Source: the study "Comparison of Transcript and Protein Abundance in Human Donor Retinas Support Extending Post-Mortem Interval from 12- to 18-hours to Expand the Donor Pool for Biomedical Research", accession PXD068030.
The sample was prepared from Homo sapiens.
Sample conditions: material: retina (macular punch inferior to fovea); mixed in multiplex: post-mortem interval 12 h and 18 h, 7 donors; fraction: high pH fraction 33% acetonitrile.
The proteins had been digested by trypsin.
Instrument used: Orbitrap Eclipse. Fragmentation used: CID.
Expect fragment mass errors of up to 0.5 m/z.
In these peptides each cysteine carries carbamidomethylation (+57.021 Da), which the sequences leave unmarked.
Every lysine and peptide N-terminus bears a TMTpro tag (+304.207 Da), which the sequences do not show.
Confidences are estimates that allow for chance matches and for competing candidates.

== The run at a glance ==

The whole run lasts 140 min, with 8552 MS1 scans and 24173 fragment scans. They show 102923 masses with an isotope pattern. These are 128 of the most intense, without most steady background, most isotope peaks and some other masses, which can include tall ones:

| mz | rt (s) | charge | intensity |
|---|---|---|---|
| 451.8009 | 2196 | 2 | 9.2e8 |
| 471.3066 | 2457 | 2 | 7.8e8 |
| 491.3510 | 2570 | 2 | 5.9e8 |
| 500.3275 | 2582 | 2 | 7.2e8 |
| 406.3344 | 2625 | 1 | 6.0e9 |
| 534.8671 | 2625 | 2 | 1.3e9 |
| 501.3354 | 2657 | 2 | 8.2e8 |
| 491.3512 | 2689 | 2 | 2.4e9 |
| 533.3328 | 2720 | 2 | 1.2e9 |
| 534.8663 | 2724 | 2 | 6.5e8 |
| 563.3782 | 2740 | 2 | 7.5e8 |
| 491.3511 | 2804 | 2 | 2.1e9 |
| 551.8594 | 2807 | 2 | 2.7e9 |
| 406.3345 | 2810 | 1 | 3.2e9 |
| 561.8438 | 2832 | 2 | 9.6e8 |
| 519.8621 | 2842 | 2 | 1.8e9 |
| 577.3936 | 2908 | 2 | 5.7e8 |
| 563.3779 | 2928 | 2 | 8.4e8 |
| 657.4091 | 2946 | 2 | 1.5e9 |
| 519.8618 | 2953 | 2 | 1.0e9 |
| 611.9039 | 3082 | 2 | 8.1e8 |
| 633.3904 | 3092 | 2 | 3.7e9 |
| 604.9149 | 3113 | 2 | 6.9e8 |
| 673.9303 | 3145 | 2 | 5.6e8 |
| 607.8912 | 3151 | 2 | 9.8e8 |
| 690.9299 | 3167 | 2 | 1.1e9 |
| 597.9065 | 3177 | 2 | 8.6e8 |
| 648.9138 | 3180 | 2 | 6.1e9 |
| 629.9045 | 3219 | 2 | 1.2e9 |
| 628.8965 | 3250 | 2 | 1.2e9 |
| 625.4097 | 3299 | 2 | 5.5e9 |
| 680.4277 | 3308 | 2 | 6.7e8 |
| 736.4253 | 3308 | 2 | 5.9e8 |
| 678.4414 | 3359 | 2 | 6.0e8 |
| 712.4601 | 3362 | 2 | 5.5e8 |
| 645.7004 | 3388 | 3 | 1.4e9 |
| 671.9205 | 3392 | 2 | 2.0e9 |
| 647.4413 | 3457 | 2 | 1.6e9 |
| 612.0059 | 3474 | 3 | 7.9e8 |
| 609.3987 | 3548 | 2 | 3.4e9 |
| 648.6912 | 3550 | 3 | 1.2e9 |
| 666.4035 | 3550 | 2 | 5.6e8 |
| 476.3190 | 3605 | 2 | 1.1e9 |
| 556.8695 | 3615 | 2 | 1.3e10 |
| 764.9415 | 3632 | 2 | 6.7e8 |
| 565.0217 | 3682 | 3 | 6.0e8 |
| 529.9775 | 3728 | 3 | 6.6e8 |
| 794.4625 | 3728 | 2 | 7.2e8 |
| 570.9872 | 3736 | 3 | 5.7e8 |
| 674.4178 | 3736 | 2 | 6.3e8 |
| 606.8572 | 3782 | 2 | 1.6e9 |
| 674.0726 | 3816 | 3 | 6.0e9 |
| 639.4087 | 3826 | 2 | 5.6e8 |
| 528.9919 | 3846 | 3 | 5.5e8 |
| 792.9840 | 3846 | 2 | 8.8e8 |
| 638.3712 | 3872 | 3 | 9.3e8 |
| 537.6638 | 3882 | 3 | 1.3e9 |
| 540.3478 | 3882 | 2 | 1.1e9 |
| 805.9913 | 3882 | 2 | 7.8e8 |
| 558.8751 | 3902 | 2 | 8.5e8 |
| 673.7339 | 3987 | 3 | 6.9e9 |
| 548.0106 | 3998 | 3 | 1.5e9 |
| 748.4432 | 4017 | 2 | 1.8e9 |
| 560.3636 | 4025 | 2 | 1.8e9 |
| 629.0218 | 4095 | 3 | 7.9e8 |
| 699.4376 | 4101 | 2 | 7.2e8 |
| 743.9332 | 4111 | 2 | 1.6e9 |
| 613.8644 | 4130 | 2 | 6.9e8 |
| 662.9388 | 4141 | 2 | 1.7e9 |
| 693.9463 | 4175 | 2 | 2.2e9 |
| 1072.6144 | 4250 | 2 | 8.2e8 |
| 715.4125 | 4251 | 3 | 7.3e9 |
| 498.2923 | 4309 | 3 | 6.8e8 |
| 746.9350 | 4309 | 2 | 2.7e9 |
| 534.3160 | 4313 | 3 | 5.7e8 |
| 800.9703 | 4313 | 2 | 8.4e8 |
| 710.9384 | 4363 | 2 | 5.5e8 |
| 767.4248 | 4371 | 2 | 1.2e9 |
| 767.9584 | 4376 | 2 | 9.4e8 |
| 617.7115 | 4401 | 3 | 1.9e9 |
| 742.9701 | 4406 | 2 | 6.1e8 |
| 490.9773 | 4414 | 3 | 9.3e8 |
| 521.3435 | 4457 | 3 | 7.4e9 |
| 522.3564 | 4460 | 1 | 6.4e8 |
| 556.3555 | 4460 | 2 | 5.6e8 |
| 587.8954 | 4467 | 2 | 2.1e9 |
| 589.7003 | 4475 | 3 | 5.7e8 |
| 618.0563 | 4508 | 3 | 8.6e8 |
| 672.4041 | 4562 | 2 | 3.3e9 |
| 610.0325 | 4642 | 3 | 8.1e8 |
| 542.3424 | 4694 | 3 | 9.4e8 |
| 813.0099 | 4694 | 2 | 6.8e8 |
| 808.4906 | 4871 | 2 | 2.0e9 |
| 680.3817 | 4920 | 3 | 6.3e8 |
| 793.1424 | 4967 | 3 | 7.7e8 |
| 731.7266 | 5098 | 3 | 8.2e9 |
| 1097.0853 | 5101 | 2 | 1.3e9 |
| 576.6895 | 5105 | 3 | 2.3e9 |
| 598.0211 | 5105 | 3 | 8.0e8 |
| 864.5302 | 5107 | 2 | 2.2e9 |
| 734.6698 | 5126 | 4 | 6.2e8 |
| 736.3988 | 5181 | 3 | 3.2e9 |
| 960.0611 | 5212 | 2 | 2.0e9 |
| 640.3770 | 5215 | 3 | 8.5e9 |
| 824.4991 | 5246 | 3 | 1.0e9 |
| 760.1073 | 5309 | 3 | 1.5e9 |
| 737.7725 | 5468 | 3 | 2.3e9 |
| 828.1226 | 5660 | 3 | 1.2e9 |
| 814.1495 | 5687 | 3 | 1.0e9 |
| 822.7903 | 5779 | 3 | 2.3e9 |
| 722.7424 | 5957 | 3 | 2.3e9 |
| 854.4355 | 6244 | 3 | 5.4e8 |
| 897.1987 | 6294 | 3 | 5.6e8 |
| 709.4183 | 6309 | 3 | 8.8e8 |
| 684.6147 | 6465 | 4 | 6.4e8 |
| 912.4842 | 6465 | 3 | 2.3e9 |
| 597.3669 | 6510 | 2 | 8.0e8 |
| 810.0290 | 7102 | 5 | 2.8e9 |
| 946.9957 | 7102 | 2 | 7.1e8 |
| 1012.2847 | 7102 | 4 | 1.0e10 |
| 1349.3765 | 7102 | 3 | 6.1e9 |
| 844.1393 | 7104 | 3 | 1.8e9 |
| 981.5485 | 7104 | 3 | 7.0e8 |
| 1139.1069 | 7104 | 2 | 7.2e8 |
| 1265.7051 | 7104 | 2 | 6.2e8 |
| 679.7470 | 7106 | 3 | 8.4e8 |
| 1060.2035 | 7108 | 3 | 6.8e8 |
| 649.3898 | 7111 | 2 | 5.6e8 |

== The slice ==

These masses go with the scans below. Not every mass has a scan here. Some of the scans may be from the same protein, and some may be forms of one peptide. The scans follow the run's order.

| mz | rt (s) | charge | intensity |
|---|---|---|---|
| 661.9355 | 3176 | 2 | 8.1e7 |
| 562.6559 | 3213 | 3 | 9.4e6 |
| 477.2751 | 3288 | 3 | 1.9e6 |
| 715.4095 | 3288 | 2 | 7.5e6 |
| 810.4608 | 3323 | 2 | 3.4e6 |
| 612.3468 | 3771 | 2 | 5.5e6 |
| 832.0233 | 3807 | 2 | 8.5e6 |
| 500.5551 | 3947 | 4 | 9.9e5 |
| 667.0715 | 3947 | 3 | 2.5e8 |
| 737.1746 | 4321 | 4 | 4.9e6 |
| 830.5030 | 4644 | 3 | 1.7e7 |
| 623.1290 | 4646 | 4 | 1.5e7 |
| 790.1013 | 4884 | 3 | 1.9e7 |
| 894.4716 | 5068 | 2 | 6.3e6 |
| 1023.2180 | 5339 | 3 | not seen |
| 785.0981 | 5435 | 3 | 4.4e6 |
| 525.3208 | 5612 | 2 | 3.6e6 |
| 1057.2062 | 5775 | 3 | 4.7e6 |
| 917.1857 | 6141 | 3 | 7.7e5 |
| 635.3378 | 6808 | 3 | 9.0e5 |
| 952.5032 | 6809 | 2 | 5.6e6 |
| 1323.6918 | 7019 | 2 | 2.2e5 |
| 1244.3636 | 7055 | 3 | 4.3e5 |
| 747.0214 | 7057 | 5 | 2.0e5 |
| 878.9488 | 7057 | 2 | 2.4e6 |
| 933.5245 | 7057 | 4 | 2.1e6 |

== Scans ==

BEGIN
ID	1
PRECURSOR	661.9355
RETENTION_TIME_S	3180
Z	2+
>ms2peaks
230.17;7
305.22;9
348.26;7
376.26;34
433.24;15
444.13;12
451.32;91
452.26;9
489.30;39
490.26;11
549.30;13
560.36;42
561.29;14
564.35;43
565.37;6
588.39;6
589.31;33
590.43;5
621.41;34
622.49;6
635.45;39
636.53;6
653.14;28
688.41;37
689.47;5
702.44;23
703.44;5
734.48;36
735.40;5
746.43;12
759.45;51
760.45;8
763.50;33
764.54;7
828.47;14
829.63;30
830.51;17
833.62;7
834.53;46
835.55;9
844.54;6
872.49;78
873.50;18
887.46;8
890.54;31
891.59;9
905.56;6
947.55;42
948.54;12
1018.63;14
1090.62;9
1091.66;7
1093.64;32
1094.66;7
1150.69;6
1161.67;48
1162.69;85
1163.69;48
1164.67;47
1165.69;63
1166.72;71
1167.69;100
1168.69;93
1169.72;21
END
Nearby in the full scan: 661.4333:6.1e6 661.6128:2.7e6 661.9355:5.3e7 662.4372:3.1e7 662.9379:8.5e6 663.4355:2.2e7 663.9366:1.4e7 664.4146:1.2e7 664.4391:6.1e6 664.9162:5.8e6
Explained peaks: 451.32: y1 +K, 564.35: y2 +L, 635.45: y3 +A, 763.50: y4 +Q, 834.53: y5 +A, 947.55: y6 +L, 376.26: b1 +A, 489.30: b2 +L, 560.36: b3 +A, 688.41: b4 +Q, 759.45: b5 +A, 872.49: b6 +L, 433.24: y1-H2O, 746.43: y4-NH3, 348.26: a1, 844.54: a6, 653.14: prec-H2O 2+, 452.26: y1 M+1, 490.26: b2 M+1, 561.29: b3 M+1, 565.37: y2 M+1, 636.53: y3 M+1, 689.47: b4 M+1, 760.45: b5 M+1, 764.54: y4 M+1, 835.55: y5 M+1, 873.50: b6 M+1, 948.54: y6 M+1
Rank 1: ALAQALK [85%] / ALAQAIK [10%]
These differ only by I and L, which have the same mass.
Source protein: C-terminal-binding protein 1 (CTBP1, Q13363) (or a close relative)

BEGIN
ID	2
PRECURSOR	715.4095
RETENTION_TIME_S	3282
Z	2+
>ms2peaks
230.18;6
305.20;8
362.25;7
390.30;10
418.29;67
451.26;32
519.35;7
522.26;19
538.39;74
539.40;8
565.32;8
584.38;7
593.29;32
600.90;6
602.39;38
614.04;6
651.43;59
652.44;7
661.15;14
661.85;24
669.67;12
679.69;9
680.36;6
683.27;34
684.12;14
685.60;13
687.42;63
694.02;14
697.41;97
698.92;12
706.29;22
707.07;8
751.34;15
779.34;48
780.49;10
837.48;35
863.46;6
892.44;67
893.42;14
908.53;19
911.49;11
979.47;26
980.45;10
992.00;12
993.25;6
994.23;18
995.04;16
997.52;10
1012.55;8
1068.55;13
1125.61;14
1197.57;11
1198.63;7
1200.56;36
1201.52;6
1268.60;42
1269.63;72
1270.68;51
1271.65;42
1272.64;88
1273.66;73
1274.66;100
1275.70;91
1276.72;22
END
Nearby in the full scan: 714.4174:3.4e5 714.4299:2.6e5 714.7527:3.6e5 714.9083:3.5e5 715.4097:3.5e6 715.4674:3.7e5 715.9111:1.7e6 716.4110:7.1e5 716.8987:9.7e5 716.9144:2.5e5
Explained peaks: 451.26: y1 +K, 538.39: y2 +S, 651.43: y3 +L, 837.48: y4 +W, 908.53: y5 +A, 1068.55: y6 +C, 362.25: b1 +G, 522.26: b2 +C, 593.29: b3 +A, 779.34: b4 +W, 892.44: b5 +L, 979.47: b6 +S, 565.32: a3, 751.34: a4, 706.29: prec-H2O 2+, 539.40: y2 M+1, 652.44: y3 M+1, 780.49: b4 M+1, 893.42: b5 M+1, 980.45: b6 M+1
Rank 1: GCAWLSK [99%]
Source protein: Retinoschisin (RS1, O15537)

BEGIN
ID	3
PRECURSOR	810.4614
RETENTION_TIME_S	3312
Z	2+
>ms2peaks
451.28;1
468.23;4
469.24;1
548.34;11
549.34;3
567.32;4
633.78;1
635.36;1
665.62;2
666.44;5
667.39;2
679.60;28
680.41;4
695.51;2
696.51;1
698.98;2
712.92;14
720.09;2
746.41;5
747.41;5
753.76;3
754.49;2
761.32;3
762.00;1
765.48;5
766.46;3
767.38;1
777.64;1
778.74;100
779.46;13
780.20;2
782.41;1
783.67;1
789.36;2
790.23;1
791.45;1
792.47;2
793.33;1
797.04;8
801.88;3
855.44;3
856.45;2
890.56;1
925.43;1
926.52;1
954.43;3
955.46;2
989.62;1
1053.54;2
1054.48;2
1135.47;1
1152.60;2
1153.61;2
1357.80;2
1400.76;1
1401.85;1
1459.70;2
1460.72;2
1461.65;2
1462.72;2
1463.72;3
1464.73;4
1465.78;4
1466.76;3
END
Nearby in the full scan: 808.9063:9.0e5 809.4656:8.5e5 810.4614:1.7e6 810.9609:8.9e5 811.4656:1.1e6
Explained peaks: 695.51: y3 +KPM(ox), 855.44: y4 +C, 954.43: y5 +V, 1053.54: y6 +V, 1152.60: y7 +V, 468.23: b1 +Y, 567.32: b2 +V, 666.44: b3 +V, 765.48: b4 +V, 1357.80: b6 +CK, 679.60: b6 2+, 469.24: b1 M+1, 667.39: b3 M+1, 696.51: y3 M+1, 766.46: b4 M+1, 856.45: y4 M+1, 955.46: y5 M+1, 1153.61: y7 M+1
Rank 1: YVVVCKPM(ox) [99%]
Source protein: Rhodopsin (RHO, P08100)

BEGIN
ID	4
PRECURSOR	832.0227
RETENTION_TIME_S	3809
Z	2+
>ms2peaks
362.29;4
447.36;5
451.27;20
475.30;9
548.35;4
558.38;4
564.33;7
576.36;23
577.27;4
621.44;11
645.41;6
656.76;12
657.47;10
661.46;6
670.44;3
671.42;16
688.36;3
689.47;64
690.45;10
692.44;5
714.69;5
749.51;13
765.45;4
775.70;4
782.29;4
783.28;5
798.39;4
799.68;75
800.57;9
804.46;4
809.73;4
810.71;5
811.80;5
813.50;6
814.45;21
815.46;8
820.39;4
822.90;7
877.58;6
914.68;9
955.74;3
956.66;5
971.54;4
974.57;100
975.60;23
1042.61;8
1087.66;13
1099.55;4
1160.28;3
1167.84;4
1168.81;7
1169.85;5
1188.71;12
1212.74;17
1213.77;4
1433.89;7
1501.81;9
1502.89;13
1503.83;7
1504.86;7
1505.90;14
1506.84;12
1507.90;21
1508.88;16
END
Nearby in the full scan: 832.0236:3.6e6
Explained peaks: 451.27: y1 +K, 564.33: y2 +I, 621.44: y3 +G, 692.44: y4 +A, 749.51: y5 +G, 877.58: y7 +GA, 974.57: y8 +P, 1087.66: y9 +L, 1188.71: y10 +T, 362.29: b1 +G, 475.30: b2 +L, 576.36: b3 +T, 689.47: b4 +L, 914.68: b7 +PGA, 971.54: b8 +G, 1042.61: b9 +A, 1099.55: b10 +G, 1212.74: b11 +I, 956.66: y8-H2O, 558.38: b3-H2O, 671.42: b4-H2O, 447.36: a2, 548.35: a3, 661.46: a4, 577.27: b3 M+1, 690.45: b4 M+1, 975.60: y8 M+1, 1213.77: b11 M+1
Rank 1: GLTLPGAGAGIK [99%]
Source protein: Sodium- and chloride-dependent taurine transporter (SLC6A6, P31641)

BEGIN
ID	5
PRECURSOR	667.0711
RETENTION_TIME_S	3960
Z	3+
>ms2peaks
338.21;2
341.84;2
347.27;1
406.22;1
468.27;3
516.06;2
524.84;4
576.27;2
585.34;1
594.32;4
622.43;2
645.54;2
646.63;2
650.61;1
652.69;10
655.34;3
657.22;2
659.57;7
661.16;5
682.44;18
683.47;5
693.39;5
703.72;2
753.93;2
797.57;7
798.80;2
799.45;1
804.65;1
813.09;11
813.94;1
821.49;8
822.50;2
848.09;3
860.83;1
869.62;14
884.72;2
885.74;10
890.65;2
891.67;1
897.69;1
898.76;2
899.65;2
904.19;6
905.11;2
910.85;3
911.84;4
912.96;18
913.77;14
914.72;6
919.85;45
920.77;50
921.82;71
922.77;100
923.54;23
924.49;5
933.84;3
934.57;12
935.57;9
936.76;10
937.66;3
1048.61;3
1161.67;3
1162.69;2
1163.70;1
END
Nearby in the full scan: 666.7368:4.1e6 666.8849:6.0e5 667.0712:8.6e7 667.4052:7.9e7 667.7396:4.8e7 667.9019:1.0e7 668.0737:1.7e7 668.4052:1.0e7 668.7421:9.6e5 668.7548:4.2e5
Explained peaks: 682.44: y6, 341.84: y6 2+, 797.57: y14 2+, 594.32: b3 +TST, 693.39: b4 +V, 821.49: b5 +Q, 1048.61: b7 +NL, 524.84: b7 2+, 1161.67: b8 +L, 659.57: b9 2+ +R, 813.09: b12 2+ +PPI, 869.62: b13 2+ +I, 912.96: b14 2+ +S, 934.57: y8-NH3, 576.27: b3-H2O, 904.19: b14-H2O 2+, 683.47: y6 M+1, 822.50: b5 M+1, 1162.69: b8 M+1
Rank 1: TSTVQNLLRPPIISR [99%]
Source protein: Retinoschisin (RS1, O15537)

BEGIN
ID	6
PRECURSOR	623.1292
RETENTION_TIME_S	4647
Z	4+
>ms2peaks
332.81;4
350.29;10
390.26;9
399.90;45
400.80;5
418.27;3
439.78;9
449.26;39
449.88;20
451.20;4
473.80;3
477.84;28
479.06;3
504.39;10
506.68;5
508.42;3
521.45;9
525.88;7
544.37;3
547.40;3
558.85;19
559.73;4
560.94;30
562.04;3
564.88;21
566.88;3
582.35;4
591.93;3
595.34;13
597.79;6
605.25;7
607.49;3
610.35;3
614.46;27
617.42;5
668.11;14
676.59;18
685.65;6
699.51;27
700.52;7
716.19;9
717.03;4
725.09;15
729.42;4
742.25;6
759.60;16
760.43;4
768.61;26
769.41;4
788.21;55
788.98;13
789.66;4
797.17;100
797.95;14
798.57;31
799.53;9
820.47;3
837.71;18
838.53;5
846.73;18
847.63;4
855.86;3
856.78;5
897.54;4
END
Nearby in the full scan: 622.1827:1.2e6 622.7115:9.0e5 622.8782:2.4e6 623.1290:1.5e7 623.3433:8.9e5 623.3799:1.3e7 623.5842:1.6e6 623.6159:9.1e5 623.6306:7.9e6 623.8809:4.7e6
Explained peaks: 607.49: y2 +KR, 504.39: y6 2+, 560.94: y7 2+ +I, 668.11: y9 2+ +TI, 725.09: y10 2+ +N, 768.61: y11 2+ +S, 797.17: y12 2+ +G, 846.73: y13 2+ +V, 564.88: y13 3+, 418.27: b1 +L, 699.51: b4 +PLA, 798.57: b5 +V, 399.90: b5 2+, 897.54: b6 +V, 449.26: b6 2+, 759.60: y11-H2O 2+, 676.59: b11-H2O 2+, 390.26: a1 or y4 2+, 439.78: y5 2+ or y9-H2O 3+, 700.52: b4 M+1, 799.53: b5 M+1
Rank 1: LPLAVVGSNTIIEVN(deam)GKR [95%]
Source protein: Septin-7 (SEPTIN7, Q16181)

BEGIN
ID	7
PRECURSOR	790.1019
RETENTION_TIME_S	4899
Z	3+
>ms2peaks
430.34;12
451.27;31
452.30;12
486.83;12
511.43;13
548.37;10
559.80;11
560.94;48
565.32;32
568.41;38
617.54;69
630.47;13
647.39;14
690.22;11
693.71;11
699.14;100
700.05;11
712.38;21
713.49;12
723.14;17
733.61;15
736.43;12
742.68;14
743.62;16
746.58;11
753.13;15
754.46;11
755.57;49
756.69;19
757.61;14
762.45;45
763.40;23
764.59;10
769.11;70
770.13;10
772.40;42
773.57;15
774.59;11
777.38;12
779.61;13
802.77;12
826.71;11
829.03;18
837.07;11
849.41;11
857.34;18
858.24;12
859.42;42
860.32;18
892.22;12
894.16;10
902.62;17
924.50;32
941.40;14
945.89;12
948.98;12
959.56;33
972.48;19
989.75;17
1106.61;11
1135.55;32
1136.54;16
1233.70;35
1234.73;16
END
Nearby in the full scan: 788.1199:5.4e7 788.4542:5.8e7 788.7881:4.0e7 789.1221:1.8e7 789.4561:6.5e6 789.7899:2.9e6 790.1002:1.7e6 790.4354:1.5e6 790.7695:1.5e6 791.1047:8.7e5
Explained peaks: 451.27: y1 +K, 565.32: y2 +N, 712.38: y3 +M(ox), 859.42: y4 +M(ox), 430.34: y4 2+, 972.48: y5 +I, 486.83: y5 2+, 1135.55: y6 +Y, 568.41: y6 2+, 723.14: y9 2+ +PVI, 647.39: b4, 924.50: b6 +YN, 511.43: b7 2+ +P, 560.94: b8 2+ +V, 1233.70: b9 +I, 617.54: b9 2+, 699.14: b10 2+ +Y, 755.57: b11 2+ +I, 829.03: b12 2+ +M(ox), 902.62: b13 2+ +M(ox), 959.56: b14 2+ +N, 746.58: b11-H2O 2+, 452.30: y1 M+1, 713.49: y3 M+1, 860.32: y4 M+1, 1136.54: y6 M+1, 1234.73: b9 M+1
Rank 1: SAAIYNPVIYIM(ox)M(ox)NK [99%]
Source protein: Rhodopsin (RHO, P08100)

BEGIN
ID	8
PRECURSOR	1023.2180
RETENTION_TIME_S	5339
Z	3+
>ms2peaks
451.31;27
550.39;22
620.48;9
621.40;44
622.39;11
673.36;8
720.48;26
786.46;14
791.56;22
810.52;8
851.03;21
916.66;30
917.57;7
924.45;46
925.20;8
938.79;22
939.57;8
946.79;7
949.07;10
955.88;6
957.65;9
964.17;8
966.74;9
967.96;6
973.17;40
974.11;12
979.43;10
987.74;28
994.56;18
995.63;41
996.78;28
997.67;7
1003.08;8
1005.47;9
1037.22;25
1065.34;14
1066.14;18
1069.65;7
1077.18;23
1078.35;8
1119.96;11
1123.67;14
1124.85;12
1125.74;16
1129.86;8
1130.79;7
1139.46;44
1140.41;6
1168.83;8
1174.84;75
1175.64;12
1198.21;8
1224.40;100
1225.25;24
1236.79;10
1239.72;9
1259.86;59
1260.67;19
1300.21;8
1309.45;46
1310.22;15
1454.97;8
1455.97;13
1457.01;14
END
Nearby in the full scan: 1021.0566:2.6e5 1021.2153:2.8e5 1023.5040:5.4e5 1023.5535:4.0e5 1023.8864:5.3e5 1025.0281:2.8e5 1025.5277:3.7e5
Explained peaks: 451.31: y1 +K, 550.39: y2 +V, 621.40: y3 +A, 720.48: y4 +V, 791.56: y5 +A, 995.63: y7 +GF, 1123.67: y8 +Q, 1236.79: y9 +L, 1129.86: y18 2+, 1198.21: y19 2+ +H, 673.36: b4, 810.52: b5 +H, 1069.65: b7 +MQ, 1239.72: b9 +GL, 620.48: b9 2+, 786.46: b12 2+ +GCD, 851.03: b13 2+ +E, 916.66: b14 2+ +M, 973.17: b15 2+ +L, 1037.22: b16 2+ +Q, 1139.46: b18 2+ +GF, 1174.84: b19 2+ +A, 1224.40: b20 2+ +V, 1259.86: b21 2+ +A, 1309.45: b22 2+ +V, 964.17: b15-H2O 2+, 1300.21: b22-H2O 2+, 622.39: y3 M+1, 996.78: y7 M+1, 1124.85: y8 M+1
Rank 1: VVGIHMQGLGCDEMLQGFAVAVK [99%]
Source protein: Glutathione reductase, mitochondrial (GSR, P00390)

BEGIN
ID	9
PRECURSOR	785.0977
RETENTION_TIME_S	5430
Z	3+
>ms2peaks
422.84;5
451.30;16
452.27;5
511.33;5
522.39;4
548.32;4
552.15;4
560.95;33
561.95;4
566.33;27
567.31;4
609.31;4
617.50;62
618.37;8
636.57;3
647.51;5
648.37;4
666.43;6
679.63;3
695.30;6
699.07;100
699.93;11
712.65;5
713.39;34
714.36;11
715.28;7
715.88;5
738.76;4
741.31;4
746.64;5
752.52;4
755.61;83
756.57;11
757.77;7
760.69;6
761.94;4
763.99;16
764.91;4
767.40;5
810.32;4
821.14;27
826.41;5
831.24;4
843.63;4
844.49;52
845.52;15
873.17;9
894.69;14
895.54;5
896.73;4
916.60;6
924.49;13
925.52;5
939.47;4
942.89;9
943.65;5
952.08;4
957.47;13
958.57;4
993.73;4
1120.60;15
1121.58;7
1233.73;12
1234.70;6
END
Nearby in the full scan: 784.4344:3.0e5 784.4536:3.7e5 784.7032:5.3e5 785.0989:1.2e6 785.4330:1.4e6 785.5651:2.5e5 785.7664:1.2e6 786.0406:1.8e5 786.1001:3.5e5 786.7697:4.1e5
Against scan 7, the neutral mass is about 15.01 Da lighter. Recurring here: that scan's b4, b6, b7 2+, b8 2+, b10 2+, b11 2+ and y1. Shifted by that mass, divided by the ion's charge: scan 7's b12 2+ to 821.14, b13 2+ to 894.69, b14 2+ to 952.08, y4 to 844.49, y5 to 957.47.
Explained peaks: 451.30: y1 +K, 566.33: y2 +N(deam), 713.39: y3 +M(ox), 844.49: y4 +M, 957.47: y5 +I, 647.51: b4, 924.49: b6 +YN, 511.33: b7 2+ +P, 560.95: b8 2+ +V, 699.07: b10 2+ +IY, 755.61: b11 2+ +I, 821.14: b12 2+ +M, 894.69: b13 2+ +M(ox), 952.08: b14 2+ +N(deam), 548.32: y2-H2O, 826.41: y4-H2O, 939.47: y5-H2O, 942.89: b14-H2O 2+, 617.50: y7 2+ or b9 2+, 1120.60: y6 or b8, 1233.73: b9 or y7, 452.27: y1 M+1, 567.31: y2 M+1, 714.36: y3 M+1, 845.52: y4 M+1, 925.52: b6 M+1, 958.57: y5 M+1
Rank 1: SAAIYNPVIYIMM(ox)N(deam)K [99%]
Source protein: Rhodopsin (RHO, P08100)

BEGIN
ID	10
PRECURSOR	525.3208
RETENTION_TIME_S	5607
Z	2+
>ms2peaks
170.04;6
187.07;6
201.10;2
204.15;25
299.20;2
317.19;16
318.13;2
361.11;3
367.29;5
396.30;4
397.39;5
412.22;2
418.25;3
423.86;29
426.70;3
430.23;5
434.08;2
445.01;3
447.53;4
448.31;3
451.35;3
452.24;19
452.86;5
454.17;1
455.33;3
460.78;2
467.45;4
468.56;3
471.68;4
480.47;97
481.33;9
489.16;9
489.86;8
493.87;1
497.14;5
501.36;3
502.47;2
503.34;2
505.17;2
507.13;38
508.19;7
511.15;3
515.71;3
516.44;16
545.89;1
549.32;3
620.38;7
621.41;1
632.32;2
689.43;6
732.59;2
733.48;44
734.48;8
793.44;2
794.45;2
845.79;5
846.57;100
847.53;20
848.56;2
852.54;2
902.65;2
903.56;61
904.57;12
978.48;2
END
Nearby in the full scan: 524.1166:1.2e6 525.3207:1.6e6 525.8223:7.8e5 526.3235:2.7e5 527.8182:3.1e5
Explained peaks: 204.15: y2 +GQ, 317.19: y3 +L, 430.23: y4 +L, 501.36: y5 +A, 632.32: y6 +M, 418.25: b1 +L, 549.32: b2 +M, 620.38: b3 +A, 733.48: b4 +L, 846.57: b5 +L, 903.56: b6 +G, 187.07: y2-NH3, 516.44: prec-H2O 2+, 621.41: b3 M+1, 734.48: b4 M+1, 847.53: b5 M+1, 904.57: b6 M+1
Rank 1: LMALLGQ [99%]
Source protein: WD40 repeat-containing protein SMU1 (SMU1, Q2TAY7)

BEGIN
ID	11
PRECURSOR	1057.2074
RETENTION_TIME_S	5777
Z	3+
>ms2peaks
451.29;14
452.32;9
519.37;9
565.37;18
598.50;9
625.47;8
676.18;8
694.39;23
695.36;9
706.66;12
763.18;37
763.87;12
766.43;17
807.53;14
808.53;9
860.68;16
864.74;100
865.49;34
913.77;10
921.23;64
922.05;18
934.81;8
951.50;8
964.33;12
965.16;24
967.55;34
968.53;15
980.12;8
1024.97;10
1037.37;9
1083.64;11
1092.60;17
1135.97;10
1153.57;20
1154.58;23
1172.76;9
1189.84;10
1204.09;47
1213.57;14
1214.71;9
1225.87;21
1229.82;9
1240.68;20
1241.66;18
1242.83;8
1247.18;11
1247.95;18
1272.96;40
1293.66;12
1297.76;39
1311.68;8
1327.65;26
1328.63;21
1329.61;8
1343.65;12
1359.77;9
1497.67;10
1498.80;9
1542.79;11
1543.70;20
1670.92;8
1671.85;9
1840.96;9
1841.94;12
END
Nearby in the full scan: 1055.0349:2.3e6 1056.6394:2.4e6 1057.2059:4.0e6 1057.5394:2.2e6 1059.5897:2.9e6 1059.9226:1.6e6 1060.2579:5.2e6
Explained peaks: 451.29: y1 +K, 565.37: y2 +N, 694.39: y3 +E, 807.53: y4 +I, 967.55: y5 +C, 1153.57: y6 +W, 1240.68: y7 +S, 1327.65: y8 +S, 1497.67: y10 +GL, 913.77: y13 2+ +SIQ, 766.43: b4, 1213.57: b8, 1542.79: b11 +ESI, 1670.92: b12 +Q, 864.74: b13 2+ +G, 1840.96: b14 +L, 921.23: b14 2+, 763.18: b11-H2O 2+, 695.36: y3 M+1, 808.53: y4 M+1, 968.53: y5 M+1, 1214.71: b8 M+1, 1241.66: y7 M+1, 1328.63: y8 M+1, 1498.80: y10 M+1, 1671.85: b12 M+1, 1841.94: b14 M+1
Rank 1: FQSVTNTMESIQGLSSWCIENK at M+2 [65%] / FQSVTN(deam)TMESIQGLSSWCIENK at M+1 [30%]
The extra dalton could be deamidation or an isotope peak.
Source protein: Regulation of nuclear pre-mRNA domain-containing protein 2 (RPRD2, Q5VT52)

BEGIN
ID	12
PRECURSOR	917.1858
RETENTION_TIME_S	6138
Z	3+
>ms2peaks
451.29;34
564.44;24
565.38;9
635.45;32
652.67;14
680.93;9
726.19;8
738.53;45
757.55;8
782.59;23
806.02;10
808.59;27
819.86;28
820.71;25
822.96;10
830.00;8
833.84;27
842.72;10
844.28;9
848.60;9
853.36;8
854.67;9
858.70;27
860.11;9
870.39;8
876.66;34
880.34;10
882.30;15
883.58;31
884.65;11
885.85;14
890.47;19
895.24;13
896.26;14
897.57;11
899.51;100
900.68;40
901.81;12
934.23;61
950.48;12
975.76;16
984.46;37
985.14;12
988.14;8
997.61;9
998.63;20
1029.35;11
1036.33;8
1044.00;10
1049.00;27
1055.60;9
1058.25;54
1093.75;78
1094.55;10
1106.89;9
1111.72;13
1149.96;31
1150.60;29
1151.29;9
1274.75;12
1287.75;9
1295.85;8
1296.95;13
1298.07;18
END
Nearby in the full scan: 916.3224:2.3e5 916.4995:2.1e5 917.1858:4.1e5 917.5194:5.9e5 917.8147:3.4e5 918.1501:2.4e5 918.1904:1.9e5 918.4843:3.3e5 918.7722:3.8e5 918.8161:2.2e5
Explained peaks: 451.29: y1 +K, 564.44: y2 +L, 635.45: y3 +A, 782.59: y4 +F, 883.58: y5 +T, 998.63: y6 +D, 1111.72: y7 +L, 1274.75: y8 +Y, 652.67: b9 2+, 680.93: b10 2+ +G, 738.53: b11 2+ +D, 876.66: b13 2+ +YL, 934.23: b14 2+ +D, 984.46: b15 2+ +T, 1058.25: b16 2+ +F, 1093.75: b17 2+ +A, 1149.96: b18 2+ +L, 565.38: y2 M+1, 884.65: y5 M+1
Rank 1: TRPLEFAAIGDYLDTFALK [99%]
Source protein: Sorting nexin-30 (SNX30, Q5VWJ9)

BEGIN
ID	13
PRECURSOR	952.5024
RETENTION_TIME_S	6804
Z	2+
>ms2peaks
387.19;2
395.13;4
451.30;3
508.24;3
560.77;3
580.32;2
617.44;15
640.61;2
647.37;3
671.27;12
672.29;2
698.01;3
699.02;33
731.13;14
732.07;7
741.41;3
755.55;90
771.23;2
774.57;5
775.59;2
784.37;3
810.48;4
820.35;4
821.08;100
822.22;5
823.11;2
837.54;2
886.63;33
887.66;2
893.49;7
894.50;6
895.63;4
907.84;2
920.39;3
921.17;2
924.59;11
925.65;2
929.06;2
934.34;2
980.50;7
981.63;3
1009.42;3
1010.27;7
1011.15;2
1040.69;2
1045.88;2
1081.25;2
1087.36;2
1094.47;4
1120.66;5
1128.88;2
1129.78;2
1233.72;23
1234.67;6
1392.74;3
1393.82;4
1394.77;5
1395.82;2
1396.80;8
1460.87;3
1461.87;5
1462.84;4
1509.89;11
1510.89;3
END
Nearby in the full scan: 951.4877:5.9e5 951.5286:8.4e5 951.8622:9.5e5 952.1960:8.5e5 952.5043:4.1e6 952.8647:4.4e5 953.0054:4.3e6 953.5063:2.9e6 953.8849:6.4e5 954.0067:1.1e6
Relative to scan 7, the neutral mass is about 464.29 Da lighter. Recurring here: scan 7's b4, b6 and b9. Shifted by that mass: scan 7's y4 to 395.13 (y3 here), y5 to 508.24 (y4 here), y6 to 671.27 (y5 here).
Explained peaks: 395.13: y3 +MMN, 508.24: y4 +I, 671.27: y5 +Y, 784.37: y6 +I, 980.50: y8 +PV, 1094.47: y9 +N, 647.37: b4, 810.48: b5 +Y, 924.59: b6 +N, 1120.66: b8 +PV, 1233.72: b9 +I, 1396.80: b10 +Y, 1509.89: b11 +I, 672.29: y5 M+1, 925.65: b6 M+1, 981.63: y8 M+1, 1234.67: b9 M+1, 1510.89: b11 M+1
Rank 1: SAAIYNPVIYIMMN [90%]
Source protein: Rhodopsin (RHO, P08100)

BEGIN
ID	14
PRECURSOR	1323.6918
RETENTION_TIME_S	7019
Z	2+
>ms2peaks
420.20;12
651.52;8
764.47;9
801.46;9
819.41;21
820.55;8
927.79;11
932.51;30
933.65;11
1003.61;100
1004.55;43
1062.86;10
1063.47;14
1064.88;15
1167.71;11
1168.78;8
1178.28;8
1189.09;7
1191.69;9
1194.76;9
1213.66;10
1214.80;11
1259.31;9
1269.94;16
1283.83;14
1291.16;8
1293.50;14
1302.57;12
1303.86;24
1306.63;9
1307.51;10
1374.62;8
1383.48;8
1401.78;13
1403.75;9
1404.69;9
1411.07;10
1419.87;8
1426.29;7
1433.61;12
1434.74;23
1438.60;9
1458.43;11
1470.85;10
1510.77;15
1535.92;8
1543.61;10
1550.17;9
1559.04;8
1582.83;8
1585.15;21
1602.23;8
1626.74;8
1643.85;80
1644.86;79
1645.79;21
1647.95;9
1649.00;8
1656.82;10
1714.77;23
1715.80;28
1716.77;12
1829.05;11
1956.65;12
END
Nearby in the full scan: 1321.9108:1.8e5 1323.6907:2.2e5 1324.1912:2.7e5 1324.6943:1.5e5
Explained peaks: 1063.47: y8, 1433.61: y11 +IQE, 1643.85: y13 +PI, 1714.77: y14 +A, 420.20: b1 +D, 819.41: b5, 932.51: b6 +L, 1003.61: b7 +A, 1213.66: b9 +PI, 1302.57: y10-H2O, 1626.74: y13-NH3, 801.46: b5-H2O, 820.55: b5 M+1, 933.65: b6 M+1, 1004.55: b7 M+1, 1644.86: y13 M+1, 1715.80: y14 M+1
Rank 1: DLGTQLAPIIQEFFSSEQYR [90%]
Source protein: 3-hydroxyanthranilate 3,4-dioxygenase (HAAO, P46952)

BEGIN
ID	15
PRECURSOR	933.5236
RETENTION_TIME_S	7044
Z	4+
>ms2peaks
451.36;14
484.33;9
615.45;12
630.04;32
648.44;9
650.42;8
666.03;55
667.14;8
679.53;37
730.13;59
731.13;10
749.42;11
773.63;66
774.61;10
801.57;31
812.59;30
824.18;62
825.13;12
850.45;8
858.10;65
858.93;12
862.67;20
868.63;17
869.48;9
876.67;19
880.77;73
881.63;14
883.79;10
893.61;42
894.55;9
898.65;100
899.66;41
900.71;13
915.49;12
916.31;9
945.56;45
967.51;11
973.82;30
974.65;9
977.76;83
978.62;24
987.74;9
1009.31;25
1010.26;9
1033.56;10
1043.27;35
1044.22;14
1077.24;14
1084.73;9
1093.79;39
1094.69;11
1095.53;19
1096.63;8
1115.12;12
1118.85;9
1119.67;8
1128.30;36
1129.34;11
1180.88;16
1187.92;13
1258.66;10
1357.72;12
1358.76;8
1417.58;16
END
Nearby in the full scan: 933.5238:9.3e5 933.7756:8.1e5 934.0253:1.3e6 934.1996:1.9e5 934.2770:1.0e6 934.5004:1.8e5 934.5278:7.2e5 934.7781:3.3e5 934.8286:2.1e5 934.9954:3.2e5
Explained peaks: 615.45: y5, 801.57: y7 +SV, 898.65: y8 +P, 666.03: y9 2+ +K, 730.13: y10 2+ +Q, 773.63: y11 2+ +S, 824.18: y12 2+ +T, 880.77: y13 2+ +L, 973.82: y15 2+ +SV, 1009.31: y16 2+ +A, 1187.92: y19 2+ +DEI, 868.63: b5, 967.51: b6 +V, 1095.53: b7 +Q, 1258.66: b8 +Y, 630.04: b8 2+, 1357.72: b9 +V, 1043.27: b16 2+, 1093.79: b17 2+ +T, 1417.58: b20 2+ +SQK, 850.45: b5-H2O, 977.76: b15-H2O 2+, 1084.73: b17-H2O 2+, 1128.30: b18-H2O 2+, 484.33: y4-H2O or b6 2+, 869.48: b5 M+1, 899.66: y8 M+1, 1096.63: b7 M+1, 1358.76: b9 M+1
Rank 1: YAVDDVQYVDEIASVLTSQKPSVLLTLR [99%]
Source protein: Xaa-Pro dipeptidase (PEPD, P12955)

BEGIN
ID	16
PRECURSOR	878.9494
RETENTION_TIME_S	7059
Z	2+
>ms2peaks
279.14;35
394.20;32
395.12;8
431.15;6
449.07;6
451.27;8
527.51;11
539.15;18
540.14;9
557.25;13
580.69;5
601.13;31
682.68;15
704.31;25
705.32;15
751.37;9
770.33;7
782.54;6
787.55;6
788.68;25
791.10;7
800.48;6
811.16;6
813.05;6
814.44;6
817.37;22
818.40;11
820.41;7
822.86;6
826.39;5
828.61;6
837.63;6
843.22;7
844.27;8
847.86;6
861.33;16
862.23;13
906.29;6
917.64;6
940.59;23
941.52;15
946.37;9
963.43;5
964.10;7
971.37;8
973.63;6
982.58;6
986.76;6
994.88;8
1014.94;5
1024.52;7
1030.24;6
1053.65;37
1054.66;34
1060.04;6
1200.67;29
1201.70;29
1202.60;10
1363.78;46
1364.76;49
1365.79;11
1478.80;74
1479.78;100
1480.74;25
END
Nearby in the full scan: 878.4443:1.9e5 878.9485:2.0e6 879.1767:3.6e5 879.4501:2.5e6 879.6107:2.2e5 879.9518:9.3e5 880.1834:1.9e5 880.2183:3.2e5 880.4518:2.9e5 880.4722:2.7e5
Explained peaks: 279.14: y2 +PY, 394.20: y3 +D, 557.25: y4 +Y, 704.31: y5 +F, 817.37: y6 +L, 940.59: b6, 1053.65: b7 +L, 1200.67: b8 +F, 1363.78: b9 +Y, 1478.80: b10 +D, 539.15: y4-H2O, 395.12: y3 M+1, 705.32: y5 M+1, 818.40: y6 M+1, 941.52: b6 M+1
Rank 1: AFGFNVLFYDPY [99%]
Source protein: C-terminal-binding protein 1 (CTBP1, Q13363)

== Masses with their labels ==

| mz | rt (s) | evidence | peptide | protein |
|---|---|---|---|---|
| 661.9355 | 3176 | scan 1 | ALAQALK | CTBP1 (or a close relative) |
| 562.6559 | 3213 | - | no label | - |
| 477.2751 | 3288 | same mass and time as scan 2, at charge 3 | GCAWLSK | RS1 |
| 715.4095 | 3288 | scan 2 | GCAWLSK | RS1 |
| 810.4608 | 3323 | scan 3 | YVVVCKPM(ox) | RHO |
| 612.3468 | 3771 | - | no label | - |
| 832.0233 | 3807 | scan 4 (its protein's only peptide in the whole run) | GLTLPGAGAGIK | SLC6A6 (rests on one peptide) |
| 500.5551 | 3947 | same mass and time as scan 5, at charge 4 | TSTVQNLLRPPIISR | RS1 |
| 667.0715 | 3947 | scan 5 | TSTVQNLLRPPIISR | RS1 |
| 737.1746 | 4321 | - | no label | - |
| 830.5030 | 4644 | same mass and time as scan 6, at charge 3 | LPLAVVGSNTIIEVN(deam)GKR | SEPTIN7 |
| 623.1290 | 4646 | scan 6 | LPLAVVGSNTIIEVN(deam)GKR | SEPTIN7 |
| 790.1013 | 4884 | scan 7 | SAAIYNPVIYIM(ox)M(ox)NK | RHO |
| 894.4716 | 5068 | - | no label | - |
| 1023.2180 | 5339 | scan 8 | VVGIHMQGLGCDEMLQGFAVAVK | GSR |
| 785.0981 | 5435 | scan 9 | SAAIYNPVIYIMM(ox)N(deam)K | RHO |
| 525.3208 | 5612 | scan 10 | LMALLGQ | SMU1 |
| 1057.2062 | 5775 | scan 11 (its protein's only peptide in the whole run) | FQSVTNTMESIQGLSSWCIENK at M+2 (uncertain) | RPRD2 (rests on one peptide) |
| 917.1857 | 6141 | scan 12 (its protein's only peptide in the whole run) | TRPLEFAAIGDYLDTFALK | SNX30 (rests on one peptide) |
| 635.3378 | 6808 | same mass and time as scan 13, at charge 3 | SAAIYNPVIYIMMN | RHO |
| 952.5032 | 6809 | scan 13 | SAAIYNPVIYIMMN | RHO |
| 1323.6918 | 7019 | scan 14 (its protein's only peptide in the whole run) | DLGTQLAPIIQEFFSSEQYR | HAAO (rests on one peptide) |
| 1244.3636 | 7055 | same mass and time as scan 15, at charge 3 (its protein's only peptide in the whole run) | YAVDDVQYVDEIASVLTSQKPSVLLTLR | PEPD (rests on one peptide) |
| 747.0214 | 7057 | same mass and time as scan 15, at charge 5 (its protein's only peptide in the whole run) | YAVDDVQYVDEIASVLTSQKPSVLLTLR | PEPD (rests on one peptide) |
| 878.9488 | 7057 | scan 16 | AFGFNVLFYDPY | CTBP1 |
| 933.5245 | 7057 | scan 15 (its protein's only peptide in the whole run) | YAVDDVQYVDEIASVLTSQKPSVLLTLR | PEPD (rests on one peptide) |

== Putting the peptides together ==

- Scans 1 and 16: 2 peptides of C-terminal-binding protein 1 (CTBP1, Q13363). These scans cover residues 195-206 and 274-280 of its 440 residues. 1 of the peptides could also come from a close relative.
- Scans 2 and 5: 2 peptides of Retinoschisin (RS1, O15537). These scans cover residues 109-115 and 183-197 of its 224 residues.
- Scans 3, 7, 9 and 13: 3 peptides of Rhodopsin (RHO, P08100). These scans cover residues 136-143 and 297-311 of its 348 residues.